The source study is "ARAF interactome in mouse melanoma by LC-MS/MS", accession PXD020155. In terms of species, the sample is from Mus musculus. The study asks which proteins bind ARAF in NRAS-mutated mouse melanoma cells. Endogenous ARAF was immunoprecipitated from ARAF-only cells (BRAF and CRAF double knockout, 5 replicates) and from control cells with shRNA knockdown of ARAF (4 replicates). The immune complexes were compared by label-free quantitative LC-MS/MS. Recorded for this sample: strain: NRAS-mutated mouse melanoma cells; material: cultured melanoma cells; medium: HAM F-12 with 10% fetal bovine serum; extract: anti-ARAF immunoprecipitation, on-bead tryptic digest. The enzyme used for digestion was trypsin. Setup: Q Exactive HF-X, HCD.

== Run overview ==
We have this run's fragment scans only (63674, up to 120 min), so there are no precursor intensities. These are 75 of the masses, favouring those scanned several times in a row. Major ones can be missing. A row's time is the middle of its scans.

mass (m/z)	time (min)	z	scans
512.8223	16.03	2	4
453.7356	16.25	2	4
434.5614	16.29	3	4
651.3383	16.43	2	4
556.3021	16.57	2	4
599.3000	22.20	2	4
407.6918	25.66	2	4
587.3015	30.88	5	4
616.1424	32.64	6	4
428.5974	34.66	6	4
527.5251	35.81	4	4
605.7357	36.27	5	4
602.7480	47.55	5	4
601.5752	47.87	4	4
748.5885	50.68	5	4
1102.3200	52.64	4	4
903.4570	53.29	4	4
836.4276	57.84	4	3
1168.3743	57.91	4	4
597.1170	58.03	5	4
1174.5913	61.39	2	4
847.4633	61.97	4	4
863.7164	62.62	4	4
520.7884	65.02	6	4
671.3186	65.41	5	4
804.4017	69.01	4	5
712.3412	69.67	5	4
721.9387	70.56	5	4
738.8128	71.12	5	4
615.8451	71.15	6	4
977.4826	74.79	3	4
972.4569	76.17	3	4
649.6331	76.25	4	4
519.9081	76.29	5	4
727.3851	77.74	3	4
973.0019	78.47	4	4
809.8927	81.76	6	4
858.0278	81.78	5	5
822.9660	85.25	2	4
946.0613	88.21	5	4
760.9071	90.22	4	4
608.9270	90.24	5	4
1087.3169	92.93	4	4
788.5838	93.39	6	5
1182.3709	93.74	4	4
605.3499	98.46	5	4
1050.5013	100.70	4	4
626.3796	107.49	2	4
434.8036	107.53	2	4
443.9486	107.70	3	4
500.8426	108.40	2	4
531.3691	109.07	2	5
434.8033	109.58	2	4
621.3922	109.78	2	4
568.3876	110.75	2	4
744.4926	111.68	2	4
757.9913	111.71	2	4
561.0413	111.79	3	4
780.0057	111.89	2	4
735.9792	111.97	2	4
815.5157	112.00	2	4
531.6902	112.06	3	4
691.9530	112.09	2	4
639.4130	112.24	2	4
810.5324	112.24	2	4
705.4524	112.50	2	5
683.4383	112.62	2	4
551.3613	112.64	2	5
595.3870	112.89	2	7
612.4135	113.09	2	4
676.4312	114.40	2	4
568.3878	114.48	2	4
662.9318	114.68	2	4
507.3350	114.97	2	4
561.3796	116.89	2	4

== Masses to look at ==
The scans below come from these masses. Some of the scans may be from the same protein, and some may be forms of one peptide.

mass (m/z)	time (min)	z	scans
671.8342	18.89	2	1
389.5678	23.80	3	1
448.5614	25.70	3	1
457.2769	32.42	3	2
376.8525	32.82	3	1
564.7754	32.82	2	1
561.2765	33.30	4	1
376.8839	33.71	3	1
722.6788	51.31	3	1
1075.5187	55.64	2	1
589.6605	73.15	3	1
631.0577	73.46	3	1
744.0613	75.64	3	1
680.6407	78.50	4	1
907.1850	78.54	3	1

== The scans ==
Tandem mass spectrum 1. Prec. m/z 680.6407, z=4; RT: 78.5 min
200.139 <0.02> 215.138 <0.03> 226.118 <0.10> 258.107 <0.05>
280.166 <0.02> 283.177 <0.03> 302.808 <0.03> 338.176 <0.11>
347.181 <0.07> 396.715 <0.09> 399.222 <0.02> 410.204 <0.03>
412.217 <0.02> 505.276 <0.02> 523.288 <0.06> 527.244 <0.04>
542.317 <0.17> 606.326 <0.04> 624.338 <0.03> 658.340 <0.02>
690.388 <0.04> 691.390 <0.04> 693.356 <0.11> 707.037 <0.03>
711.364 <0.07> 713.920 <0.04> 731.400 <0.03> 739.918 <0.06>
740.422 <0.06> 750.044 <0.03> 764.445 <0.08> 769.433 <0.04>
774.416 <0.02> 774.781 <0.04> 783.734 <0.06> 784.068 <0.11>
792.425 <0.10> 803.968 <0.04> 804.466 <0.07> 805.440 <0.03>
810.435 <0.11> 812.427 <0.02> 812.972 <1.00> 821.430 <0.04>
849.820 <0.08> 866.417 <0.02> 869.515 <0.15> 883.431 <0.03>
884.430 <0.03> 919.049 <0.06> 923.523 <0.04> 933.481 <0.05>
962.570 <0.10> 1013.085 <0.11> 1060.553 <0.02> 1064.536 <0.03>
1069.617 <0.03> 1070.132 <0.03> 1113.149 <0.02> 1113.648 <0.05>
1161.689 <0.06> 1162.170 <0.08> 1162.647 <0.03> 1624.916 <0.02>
Matched peaks:
y14^2 812.97
y14^3 542.32
y15^2 869.52
y18^2 1013.09
y17^2 962.57
int PGA 226.12
y13^2 764.45
y24^3 849.82
y14-NH3^2 804.47
y16^2 919.05
int PGAPSL 523.29
y20^2 13C 1113.65
int EQ 258.11
y21^3 774.78
y12^2 713.92
y14-H2O^2 803.97
int LT 215.14
y19^2 1069.62
int PGAPS 410.20
y20^2 1113.15
int PSLT 399.22
y14 1624.92
Match: ATPGAPSLTSVIPTAVERLKEQNLVK, 0.90
From: Protein HIRA (Hira, Q61666)

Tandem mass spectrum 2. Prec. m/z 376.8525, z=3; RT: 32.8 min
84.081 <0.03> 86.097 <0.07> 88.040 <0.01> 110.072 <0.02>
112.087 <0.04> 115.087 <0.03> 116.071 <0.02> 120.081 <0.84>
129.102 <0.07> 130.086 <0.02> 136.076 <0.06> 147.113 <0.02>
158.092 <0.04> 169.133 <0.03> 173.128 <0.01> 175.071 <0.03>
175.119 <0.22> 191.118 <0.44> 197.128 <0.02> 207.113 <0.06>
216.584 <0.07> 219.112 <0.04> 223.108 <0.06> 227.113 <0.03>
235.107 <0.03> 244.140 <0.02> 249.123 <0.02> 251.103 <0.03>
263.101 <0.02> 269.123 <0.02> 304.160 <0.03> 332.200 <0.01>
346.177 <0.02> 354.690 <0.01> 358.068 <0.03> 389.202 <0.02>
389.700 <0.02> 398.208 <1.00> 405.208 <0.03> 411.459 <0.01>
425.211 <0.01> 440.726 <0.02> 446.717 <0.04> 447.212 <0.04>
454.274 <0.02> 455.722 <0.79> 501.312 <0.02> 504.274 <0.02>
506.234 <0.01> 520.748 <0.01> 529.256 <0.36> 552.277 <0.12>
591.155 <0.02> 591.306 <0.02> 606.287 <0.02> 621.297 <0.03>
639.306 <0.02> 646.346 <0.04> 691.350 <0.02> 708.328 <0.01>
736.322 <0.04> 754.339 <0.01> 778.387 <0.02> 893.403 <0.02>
Matched peaks:
y6^2 398.21
imm. F 120.08
y7^2 455.72
a2 191.12
y8^2 529.26
y1 175.12
y4 552.28
y7-H2O^2 446.72
imm. R-NH3 112.09
b2 219.11
y7-NH3^2 447.21
y1-NH3 158.09
y2 304.16
y3 405.21
int FD-CO 235.11
int FD 263.10
y5-NH3 691.35
y5-NH3^2 346.18
y6-NH3^2 389.70
int SR 244.14
y6-NH3 778.39
y6-H2O^2 389.20
y7-NH3 893.40
int FT 249.12
imm. D 88.04
int FDSR 506.23
y8-NH3^2 520.75
y5^2 354.69
Match: AFDSRFTER, 0.99
From: Protein HIRA (Hira, Q61666)

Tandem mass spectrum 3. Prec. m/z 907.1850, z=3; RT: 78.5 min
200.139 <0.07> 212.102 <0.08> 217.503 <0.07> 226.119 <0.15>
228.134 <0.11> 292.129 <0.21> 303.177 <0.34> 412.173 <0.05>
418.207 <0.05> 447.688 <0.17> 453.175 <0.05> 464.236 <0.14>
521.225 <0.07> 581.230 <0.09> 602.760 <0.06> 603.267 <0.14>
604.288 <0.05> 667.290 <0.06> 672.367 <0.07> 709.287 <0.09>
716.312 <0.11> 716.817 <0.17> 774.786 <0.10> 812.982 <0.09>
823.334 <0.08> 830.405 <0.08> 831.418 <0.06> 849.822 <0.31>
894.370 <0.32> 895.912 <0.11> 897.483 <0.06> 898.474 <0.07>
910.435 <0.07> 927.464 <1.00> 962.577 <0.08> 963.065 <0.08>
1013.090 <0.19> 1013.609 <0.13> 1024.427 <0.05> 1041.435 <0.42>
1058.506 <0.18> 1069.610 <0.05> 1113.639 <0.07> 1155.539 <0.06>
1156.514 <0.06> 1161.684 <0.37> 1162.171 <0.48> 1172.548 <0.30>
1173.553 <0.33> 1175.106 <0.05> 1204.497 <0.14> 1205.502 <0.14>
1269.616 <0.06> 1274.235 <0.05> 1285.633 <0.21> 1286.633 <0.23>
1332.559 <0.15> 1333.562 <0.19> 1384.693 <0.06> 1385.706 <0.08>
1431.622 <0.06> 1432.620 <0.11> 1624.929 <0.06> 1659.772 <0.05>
The same neutral mass as scan 1, in a different charge state and at about the same time. Recurring here: that scan's y14, y14^2, y17^2, y18^2, y19^2 and y24^3.
Matched peaks:
y21^2 1161.68
y24^3 849.82
y18^2 1013.09
y14^2 812.98
y17^2 962.58
y14 1624.93
y19^2 1069.61
y24^2 1274.24
Match: ATPGAPSLTSVIPTAVERLKEQNLVK, 0.60
From: Protein HIRA (Hira, Q61666), if the peptide is right

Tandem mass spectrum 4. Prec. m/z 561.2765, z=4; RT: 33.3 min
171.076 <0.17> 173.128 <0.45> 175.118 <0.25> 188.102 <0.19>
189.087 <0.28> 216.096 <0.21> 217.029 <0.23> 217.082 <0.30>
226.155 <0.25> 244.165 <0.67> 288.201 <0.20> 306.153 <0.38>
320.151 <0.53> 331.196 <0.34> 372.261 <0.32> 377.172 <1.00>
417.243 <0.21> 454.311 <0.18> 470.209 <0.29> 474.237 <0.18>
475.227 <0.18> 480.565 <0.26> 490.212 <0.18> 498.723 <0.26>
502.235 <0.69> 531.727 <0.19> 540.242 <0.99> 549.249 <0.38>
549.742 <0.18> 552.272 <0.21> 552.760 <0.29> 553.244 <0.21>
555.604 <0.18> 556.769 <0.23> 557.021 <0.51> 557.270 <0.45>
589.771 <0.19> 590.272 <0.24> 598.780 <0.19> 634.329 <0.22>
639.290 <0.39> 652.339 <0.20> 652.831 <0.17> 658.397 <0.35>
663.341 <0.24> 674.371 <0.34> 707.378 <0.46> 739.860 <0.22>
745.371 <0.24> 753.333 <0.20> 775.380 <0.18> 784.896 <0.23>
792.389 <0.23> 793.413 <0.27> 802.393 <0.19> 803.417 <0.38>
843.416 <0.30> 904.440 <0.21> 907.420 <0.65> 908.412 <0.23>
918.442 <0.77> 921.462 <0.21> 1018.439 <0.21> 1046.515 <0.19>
Matched peaks:
b8^2 377.17
b11-H2O^2 540.24
y8 918.44
b6 502.24
y2 244.17
b7^2 320.15
precursor-NH3^4 557.02
precursor-NH3^4 13C 557.27
b7 639.29
b11^2 549.25
y7 803.42
y6 674.37
y3 331.20
int ES 217.08
b9^2 470.21
int ES-CO 189.09
b10^2 498.72
b14^3 480.57
y2-H2O 226.16
b12-NH3^2 590.27
y13^2 745.37
precursor-H2O^4 556.77
y12^2 652.34
b8 753.33
b12^2 598.78
b12-H2O^2 589.77
y14^2 802.39
b10-NH3^2 490.21
a6 474.24
Match: RGGSGSHNWGTVKDELTESPK, 0.99
From: SERPINE1 mRNA-binding protein 1 (Serbp1, Q9CY58)

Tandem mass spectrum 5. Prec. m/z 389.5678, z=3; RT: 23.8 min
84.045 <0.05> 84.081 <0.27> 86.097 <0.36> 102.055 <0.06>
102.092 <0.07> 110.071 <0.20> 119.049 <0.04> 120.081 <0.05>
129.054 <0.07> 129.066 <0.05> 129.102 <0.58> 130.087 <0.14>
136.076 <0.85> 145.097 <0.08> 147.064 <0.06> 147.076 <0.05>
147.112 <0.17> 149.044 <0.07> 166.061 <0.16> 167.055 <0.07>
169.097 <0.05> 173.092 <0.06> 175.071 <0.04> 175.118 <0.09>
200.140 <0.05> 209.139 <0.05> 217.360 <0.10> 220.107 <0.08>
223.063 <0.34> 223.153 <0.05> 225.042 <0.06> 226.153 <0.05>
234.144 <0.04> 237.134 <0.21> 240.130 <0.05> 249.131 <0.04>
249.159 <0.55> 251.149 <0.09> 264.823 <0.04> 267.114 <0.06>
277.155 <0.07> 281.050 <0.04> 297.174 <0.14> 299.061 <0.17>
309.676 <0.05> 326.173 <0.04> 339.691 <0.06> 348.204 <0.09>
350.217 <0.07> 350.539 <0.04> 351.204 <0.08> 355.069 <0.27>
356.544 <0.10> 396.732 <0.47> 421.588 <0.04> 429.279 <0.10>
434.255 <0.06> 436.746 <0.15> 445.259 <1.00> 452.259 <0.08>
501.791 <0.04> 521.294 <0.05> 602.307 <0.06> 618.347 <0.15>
Matched peaks:
y1-H2O 129.10
imm. L/I 86.10
imm. K-NH3 84.08
b2 237.13
imm. H 110.07
y1 147.11
y6 618.35
y1-NH3 130.09
y10^3 356.54
b3 350.22
y4 434.26
y5 521.29
a2 209.14
y6^2 309.68
y2 234.14
b10-H2O^2 501.79
Match: VHLAKPSSLSK, 0.99
From: Protein HIRA (Hira, Q61666)

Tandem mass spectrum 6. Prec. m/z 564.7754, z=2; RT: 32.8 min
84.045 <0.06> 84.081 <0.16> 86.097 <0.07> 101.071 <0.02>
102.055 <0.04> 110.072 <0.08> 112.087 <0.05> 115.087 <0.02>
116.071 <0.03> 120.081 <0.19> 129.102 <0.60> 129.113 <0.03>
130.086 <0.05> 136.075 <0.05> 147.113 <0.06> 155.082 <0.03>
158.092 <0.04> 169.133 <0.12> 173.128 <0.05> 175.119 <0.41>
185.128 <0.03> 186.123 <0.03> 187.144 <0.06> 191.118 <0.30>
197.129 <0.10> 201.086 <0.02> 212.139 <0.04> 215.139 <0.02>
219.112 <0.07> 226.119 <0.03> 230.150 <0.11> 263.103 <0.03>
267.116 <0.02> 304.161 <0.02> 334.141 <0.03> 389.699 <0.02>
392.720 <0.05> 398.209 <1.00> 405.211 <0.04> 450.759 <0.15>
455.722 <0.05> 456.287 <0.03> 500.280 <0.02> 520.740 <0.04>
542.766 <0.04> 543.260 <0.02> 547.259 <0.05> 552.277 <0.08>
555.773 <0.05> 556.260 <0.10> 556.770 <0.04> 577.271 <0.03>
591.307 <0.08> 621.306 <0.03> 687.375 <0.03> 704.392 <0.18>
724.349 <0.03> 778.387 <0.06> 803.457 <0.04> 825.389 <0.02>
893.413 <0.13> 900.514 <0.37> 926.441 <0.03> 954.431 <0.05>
The same neutral mass as scan 2, in a different charge state and at about the same time. The peaks in common include that scan's b2, y1, y2, y3, y4, y6^2 and y7^2.
Matched peaks:
y6^2 398.21
y1 175.12
a2 191.12
imm. F 120.08
y7-NH3 893.41
precursor-NH3^2 556.26
y4 552.28
b2 219.11
y6-NH3 778.39
imm. E-H2O 84.05
b8 954.43
precursor-H2O^2 555.77
imm. R-NH3 112.09
y7^2 455.72
y1-NH3 158.09
imm. E 102.06
y3 405.21
y8-NH3^2 520.74
int FD 263.10
b3 334.14
b5 577.27
imm. R 129.11
a8 926.44
y2 304.16
y6-NH3^2 389.70
b7 825.39
Match: AFDSRFTER, 0.99
From: Protein HIRA (Hira, Q61666)
Probable second peptide in the scan: TKPVLSSLER, 2+, precursor 565.33. Ions: b2 230.15, y5 591.31, y6 704.39, y7 803.46, y8 900.51

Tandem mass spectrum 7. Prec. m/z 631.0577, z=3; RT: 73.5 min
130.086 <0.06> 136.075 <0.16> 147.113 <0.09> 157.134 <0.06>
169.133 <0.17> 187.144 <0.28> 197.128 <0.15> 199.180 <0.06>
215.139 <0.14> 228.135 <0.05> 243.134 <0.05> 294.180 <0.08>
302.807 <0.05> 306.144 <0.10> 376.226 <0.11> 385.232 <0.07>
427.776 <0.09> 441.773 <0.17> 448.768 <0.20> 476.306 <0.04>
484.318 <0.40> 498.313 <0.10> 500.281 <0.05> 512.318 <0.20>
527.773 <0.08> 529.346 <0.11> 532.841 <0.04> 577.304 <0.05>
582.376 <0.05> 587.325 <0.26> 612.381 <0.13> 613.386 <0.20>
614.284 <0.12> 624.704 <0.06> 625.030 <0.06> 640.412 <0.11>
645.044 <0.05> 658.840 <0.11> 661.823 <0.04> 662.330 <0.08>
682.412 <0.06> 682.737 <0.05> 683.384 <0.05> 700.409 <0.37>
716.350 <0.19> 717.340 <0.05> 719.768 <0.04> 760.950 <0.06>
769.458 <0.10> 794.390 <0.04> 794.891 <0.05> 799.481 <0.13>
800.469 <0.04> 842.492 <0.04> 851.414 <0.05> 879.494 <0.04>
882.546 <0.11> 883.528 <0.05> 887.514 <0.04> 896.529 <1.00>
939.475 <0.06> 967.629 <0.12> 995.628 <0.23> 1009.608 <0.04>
Matched peaks:
y8 896.53
y6 700.41
y5 587.33
b8 995.63
b4 512.32
y8^2 448.77
b7^2 441.77
int PV-CO 169.13
int PV 197.13
int EL-CO 215.14
y7 799.48
a8 967.63
b5 640.41
b7 882.55
b6-H2O^2 376.23
b6 769.46
b8^2 498.31
b6^2 385.23
int NL 228.14
y6-NH3 683.38
int EL 243.13
y9 1009.61
y8-NH3 879.49
Match: RELLKELLPVIGQNLR, 0.90
From: Protein HIRA (Hira, Q61666)

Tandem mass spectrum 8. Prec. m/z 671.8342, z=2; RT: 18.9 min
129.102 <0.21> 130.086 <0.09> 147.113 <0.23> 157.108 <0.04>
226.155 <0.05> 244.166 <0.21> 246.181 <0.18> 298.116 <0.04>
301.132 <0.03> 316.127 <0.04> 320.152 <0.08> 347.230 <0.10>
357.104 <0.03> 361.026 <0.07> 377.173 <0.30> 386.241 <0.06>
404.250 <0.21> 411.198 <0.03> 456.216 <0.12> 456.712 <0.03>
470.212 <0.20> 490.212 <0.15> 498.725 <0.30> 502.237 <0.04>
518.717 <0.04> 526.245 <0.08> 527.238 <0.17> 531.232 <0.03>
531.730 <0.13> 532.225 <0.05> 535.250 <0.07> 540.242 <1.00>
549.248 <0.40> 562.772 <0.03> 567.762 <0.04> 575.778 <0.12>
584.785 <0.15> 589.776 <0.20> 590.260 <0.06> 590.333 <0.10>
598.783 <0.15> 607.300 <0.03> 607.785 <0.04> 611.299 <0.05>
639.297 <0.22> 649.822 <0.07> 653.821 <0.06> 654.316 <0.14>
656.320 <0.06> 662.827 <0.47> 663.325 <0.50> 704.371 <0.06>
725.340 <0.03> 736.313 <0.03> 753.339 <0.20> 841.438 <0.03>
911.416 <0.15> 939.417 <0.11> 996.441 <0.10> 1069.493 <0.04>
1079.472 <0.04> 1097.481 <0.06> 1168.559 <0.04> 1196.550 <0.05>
Relative to scan 4, this peptide measures about 899.42 Da lighter. Recurring here: that scan's b7, b7^2, b8, b8^2, b9^2, b10^2, b11^2 and b12^2.
Matched peaks:
b11-H2O^2 540.24
precursor-NH3^2 663.33
precursor-H2O^2 662.83
b11^2 549.25
b10^2 498.73
b8^2 377.17
y1 147.11
b7 639.30
y1-H2O 129.10
y4 404.25
b12-H2O^2 589.78
b8 753.34
b9^2 470.21
y2 246.18
y12-H2O^2 584.79
b10-NH3^2 490.21
b12^2 598.78
b9 939.42
b10 996.44
y5 590.33
y3 347.23
y1-NH3 130.09
b7^2 320.15
b11 1097.48
y6 704.37
y4-H2O 386.24
b12 1196.55
a7 611.30
b11-H2O 1079.47
a11 1069.49
b6 502.24
y12-H2O 1168.56
y7 841.44
a8 725.34
int NW 301.13
b8-NH3 736.31
Match: RGGSGSHNWGTVK, 0.99
From: SERPINE1 mRNA-binding protein 1 (Serbp1, Q9CY58)

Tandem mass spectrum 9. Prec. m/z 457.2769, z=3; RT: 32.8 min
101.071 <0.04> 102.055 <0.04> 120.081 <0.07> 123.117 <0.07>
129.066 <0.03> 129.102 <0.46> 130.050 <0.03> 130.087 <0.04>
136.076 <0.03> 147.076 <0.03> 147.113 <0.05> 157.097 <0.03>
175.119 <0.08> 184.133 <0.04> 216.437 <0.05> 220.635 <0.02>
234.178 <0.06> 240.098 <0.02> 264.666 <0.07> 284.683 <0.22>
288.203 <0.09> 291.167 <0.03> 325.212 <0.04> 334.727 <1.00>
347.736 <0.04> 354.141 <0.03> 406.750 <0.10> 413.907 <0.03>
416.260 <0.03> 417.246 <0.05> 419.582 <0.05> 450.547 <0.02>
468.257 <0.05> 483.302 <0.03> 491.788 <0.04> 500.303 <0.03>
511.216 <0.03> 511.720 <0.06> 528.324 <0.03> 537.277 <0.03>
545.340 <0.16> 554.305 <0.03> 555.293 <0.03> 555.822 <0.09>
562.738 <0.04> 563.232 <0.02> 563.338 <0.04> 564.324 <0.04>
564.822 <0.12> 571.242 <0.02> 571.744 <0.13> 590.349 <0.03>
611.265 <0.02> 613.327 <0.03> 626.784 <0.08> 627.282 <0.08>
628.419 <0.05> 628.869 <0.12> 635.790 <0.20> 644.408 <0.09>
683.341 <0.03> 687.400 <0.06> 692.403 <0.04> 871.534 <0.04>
Matched peaks:
y4 545.34
y9^2 564.82
y10^2 628.87
y9-H2O^2 555.82
y5 644.41
y2 288.20
y1 175.12
y3 417.25
y10^3 419.58
y7 871.53
imm. E 102.06
imm. Q 101.07
y8-NH3^2 491.79
y8^2 500.30
b5 613.33
Match: LKEQNLVKELR, 0.99
From: Protein HIRA (Hira, Q61666)
Probable second peptide in the scan: DRPVSQPSLVGSK, 3+, precursor 457.25. Ions: y1 147.11, y3 291.17, b4 468.26, y6 590.35, y7 687.40

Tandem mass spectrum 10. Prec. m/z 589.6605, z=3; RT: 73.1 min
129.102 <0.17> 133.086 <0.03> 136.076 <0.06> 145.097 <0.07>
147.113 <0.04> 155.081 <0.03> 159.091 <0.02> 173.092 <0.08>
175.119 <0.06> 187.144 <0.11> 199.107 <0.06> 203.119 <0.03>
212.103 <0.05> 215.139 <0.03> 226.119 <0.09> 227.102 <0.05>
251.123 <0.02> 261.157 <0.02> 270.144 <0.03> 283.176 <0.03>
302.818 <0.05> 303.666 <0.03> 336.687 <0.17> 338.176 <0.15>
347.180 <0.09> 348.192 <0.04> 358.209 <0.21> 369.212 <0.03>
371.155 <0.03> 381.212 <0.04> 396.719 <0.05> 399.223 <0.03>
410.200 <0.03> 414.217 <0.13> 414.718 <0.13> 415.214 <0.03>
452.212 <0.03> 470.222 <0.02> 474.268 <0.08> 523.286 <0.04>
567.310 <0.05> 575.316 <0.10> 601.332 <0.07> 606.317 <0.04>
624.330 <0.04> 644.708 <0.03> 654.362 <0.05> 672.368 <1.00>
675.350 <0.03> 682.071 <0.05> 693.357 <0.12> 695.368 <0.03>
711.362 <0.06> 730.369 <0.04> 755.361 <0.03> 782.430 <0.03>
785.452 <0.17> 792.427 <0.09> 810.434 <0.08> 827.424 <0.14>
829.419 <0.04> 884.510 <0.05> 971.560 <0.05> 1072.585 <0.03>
Matched peaks:
y6 672.37
y6^2 336.69
y7 785.45
int LT-CO 187.14
y5 575.32
int PGA 226.12
y4 474.27
b2 173.09
a2 145.10
y1 175.12
int TP 199.11
y9 971.56
y6-H2O 654.36
y8 884.51
int PGAPSL 523.29
int LT 215.14
b2-H2O 155.08
int PGAPS 410.20
int PSLT 399.22
b3 270.14
b8 695.37
int APSL 369.21
Match: ATPGAPSLTSVIPTAVER, 0.99
From: Protein HIRA (Hira, Q61666)

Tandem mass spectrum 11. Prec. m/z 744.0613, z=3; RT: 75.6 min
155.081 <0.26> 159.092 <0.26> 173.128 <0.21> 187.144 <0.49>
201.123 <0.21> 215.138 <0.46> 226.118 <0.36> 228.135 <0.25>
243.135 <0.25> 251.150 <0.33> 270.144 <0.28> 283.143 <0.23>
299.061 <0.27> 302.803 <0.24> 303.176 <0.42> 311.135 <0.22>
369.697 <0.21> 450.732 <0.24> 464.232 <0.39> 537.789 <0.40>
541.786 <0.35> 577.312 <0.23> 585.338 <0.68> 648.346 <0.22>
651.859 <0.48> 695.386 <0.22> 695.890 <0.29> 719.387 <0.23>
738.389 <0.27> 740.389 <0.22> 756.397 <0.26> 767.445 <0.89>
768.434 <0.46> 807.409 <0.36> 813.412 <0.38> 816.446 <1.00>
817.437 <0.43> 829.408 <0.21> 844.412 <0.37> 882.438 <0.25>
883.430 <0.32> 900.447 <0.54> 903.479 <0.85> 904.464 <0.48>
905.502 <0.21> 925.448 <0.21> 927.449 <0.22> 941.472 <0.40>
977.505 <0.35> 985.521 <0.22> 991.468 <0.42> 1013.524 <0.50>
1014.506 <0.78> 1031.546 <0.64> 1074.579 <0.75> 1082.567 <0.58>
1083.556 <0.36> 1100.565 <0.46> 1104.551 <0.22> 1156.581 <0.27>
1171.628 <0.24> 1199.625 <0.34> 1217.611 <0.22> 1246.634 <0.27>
Matched peaks:
y8 816.45
y9 903.48
y10-NH3 1014.51
b5 585.34
y10 1031.55
b10-H2O 1082.57
b8 900.45
y10-H2O 1013.52
b10 1100.57
y4 464.23
b7 813.41
b10-NH3 1083.56
b10-H2O^2 541.79
b11 1199.63
b8-NH3 883.43
precursor-NH3^3 738.39
b14^2 756.40
b8-H2O 882.44
int VQ 228.14
b8^2 450.73
y7 719.39
y5 577.31
y12 1217.61
y6 648.35
int SL-CO 173.13
int SL 201.12
Match: DSRLLPMSLSVQSPAALSTEK, 0.99
From: Protein HIRA (Hira, Q61666)

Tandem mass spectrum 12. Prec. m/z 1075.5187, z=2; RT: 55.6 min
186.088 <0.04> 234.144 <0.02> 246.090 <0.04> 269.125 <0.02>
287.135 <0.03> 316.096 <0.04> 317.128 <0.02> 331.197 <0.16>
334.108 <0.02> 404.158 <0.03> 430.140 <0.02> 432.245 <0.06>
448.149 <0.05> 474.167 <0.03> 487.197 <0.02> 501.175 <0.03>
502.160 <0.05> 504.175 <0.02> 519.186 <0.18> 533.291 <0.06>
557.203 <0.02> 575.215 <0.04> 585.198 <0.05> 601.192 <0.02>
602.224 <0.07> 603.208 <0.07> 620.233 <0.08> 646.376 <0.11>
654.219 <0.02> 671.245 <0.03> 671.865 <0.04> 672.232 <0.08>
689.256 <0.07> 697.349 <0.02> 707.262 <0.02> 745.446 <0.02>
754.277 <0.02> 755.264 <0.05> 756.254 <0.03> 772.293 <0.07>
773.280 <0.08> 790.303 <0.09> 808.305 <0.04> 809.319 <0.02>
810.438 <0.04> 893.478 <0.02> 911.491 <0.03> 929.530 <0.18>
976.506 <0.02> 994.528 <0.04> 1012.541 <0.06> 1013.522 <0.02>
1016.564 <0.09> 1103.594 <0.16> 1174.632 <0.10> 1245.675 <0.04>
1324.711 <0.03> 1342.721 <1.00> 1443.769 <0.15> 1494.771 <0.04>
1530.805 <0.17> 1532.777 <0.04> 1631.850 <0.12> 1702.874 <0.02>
Matched peaks:
y14 1342.72
b5 519.19
y9 929.53
y16 1530.81
y3 331.20
y11 1103.59
y15 1443.77
y17 1631.85
y6 646.38
y12 1174.63
y10 1016.56
b8-H2O 790.30
b6 620.23
b7-H2O 689.26
b6-NH3 603.21
b6-H2O 602.22
y5 533.29
y4 432.25
b4 448.15
b5-NH3 502.16
b3-H2O 316.10
b8 808.31
y13 1245.68
int MN 246.09
int NA 186.09
y14^2 671.87
y14-H2O 1324.71
int SMNA 404.16
b5-H2O 501.18
int NAT 287.14
b7 707.26
y2 234.14
int NAT-H2O 269.13
b3 334.11
int MNA 317.13
y7 745.45
y18 1702.87
b4-H2O 430.14
Match: DSMNATSTPAASSPSVLTTPSK, 0.99
From: Protein HIRA (Hira, Q61666)

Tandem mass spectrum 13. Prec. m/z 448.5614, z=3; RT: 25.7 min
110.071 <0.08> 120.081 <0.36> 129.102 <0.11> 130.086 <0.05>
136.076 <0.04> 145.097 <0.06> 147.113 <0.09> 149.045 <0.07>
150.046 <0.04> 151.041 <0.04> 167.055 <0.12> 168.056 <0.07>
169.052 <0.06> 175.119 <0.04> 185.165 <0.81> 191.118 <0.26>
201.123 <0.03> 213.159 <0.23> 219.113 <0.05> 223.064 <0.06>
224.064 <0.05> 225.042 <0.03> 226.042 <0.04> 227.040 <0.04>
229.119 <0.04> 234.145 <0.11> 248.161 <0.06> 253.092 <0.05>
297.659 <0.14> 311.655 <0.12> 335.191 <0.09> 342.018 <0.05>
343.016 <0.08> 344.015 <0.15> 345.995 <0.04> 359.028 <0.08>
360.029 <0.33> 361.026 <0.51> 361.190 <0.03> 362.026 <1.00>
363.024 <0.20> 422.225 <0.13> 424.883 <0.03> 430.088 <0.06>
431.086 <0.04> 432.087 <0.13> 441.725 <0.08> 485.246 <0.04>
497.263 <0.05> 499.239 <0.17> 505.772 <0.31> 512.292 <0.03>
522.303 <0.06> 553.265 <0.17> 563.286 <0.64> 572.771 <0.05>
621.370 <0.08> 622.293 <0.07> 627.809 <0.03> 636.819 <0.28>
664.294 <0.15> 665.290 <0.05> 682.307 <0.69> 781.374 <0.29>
Against scan 6, this peptide measures about 215.13 Da heavier. Shared peaks include scan 6's b2. Shifted by that mass, divided by the ion's charge: scan 6's y6^2 to 505.77 (y8^2 here), y7^2 to 563.29 (y9^2 here).
Matched peaks:
y9^2 563.29
imm. F 120.08
y8^2 505.77
y10^2 636.82
a2 191.12
y1-H2O 129.10
y2 234.15
y1 147.11
y1-NH3 130.09
y8-NH3^2 497.26
b2 219.11
y10^3 424.88
y10-H2O^2 627.81
Match: AFDSRFTERSK, 0.99
From: Protein HIRA (Hira, Q61666)

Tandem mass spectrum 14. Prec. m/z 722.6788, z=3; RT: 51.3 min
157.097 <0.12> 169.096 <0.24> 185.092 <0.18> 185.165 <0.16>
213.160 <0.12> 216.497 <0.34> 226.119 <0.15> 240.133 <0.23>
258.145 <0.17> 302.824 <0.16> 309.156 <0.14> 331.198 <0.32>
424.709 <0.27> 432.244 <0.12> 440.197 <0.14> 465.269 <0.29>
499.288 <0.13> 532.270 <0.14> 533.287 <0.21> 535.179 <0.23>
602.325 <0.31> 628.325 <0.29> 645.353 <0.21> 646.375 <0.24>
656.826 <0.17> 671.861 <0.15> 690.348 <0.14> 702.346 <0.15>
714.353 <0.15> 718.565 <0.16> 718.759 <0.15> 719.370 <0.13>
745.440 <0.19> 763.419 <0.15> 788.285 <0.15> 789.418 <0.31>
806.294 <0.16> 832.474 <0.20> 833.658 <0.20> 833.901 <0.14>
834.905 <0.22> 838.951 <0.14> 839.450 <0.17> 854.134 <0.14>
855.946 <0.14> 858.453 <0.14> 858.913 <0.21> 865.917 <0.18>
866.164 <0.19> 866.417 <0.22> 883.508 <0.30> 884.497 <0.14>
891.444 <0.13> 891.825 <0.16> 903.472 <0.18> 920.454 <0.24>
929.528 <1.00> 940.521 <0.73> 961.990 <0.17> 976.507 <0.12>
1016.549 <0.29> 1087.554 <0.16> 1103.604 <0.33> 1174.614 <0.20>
Against scan 12, this peptide measures about 15.99 Da heavier. The peaks in common include that scan's y5, y6, y7, y9, y10, y11, y12 and y14^2. Shifted by that mass: scan 12's b5 to 535.18.
Matched peaks:
y9 929.53
y11 1103.60
y3 331.20
y9^2 465.27
y10 1016.55
y6 646.38
int PAA 240.13
b5 535.18
y5 533.29
y8 832.47
y12 1174.61
y7 745.44
y5-H2O^2 258.15
b8-H2O 806.29
y14^2 671.86
y3-H2O^2 157.10
y4 432.24
Match: DSM(ox)NATSTPAASSPSVLTTPSK, 0.99
From: Protein HIRA (Hira, Q61666)

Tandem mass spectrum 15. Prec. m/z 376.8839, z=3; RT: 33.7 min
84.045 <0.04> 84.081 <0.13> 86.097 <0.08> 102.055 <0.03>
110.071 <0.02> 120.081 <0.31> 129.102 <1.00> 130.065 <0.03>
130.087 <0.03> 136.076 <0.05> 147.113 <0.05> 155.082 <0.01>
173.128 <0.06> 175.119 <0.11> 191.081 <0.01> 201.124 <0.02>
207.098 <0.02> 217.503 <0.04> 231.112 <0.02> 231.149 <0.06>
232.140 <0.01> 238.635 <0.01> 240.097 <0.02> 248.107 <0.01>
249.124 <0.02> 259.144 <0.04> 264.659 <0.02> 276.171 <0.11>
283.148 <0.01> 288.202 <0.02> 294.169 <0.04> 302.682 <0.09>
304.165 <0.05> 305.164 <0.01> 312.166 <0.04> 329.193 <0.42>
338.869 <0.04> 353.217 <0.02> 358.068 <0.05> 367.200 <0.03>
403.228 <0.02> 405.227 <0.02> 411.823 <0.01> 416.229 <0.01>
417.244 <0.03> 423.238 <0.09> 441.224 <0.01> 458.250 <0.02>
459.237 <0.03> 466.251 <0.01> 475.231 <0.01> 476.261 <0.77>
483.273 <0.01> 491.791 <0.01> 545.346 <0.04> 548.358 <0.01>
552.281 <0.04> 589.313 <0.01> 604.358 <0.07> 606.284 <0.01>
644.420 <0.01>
Compared with scan 9, the neutral mass is about 241.18 Da lighter. The peaks in common include scan 9's y1, y2, y3, y4 and y5.
Matched peaks:
imm. K-NH3 84.08
y1 175.12
imm. L/I 86.10
imm. E-H2O 84.05
y4 545.35
a1 102.06
y3 417.24
y2 288.20
b2-H2O 240.10
y4-NH3^2 264.66
y8-NH3^2 491.79
y5 644.42
Match: EQNLVKELR, 0.90
From: Protein HIRA (Hira, Q61666)

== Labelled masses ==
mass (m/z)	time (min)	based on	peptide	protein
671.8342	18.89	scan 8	RGGSGSHNWGTVK	Serbp1
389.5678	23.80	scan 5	VHLAKPSSLSK	Hira
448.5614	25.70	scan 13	AFDSRFTERSK	Hira
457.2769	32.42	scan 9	LKEQNLVKELR	Hira
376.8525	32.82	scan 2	AFDSRFTER	Hira
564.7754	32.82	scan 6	AFDSRFTER	Hira
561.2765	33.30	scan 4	RGGSGSHNWGTVKDELTESPK	Serbp1
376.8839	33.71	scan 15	EQNLVKELR	Hira
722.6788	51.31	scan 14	DSM(ox)NATSTPAASSPSVLTTPSK	Hira
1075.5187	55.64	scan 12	DSMNATSTPAASSPSVLTTPSK	Hira
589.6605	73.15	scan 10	ATPGAPSLTSVIPTAVER	Hira
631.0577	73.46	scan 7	RELLKELLPVIGQNLR	Hira
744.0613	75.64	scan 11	DSRLLPMSLSVQSPAALSTEK	Hira
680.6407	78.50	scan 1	ATPGAPSLTSVIPTAVERLKEQNLVK	Hira
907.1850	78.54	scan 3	ATPGAPSLTSVIPTAVERLKEQNLVK (uncertain)	Hira, if the peptide is right

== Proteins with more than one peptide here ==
- Scans 1, 2, 5, 6, 7, 9, 10, 11, 12, 13, 14 and 15: 10 peptides of Protein HIRA (Hira, Q61666). These scans cover residues 536-557, 563-602, 616-626, 647-667 and 982-997 of its 1015 residues. Scan 3 may belong here too.
- Scans 4 and 8: 2 peptides of SERPINE1 mRNA-binding protein 1 (Serbp1, Q9CY58). These scans cover residues 216-236 of its 407 residues.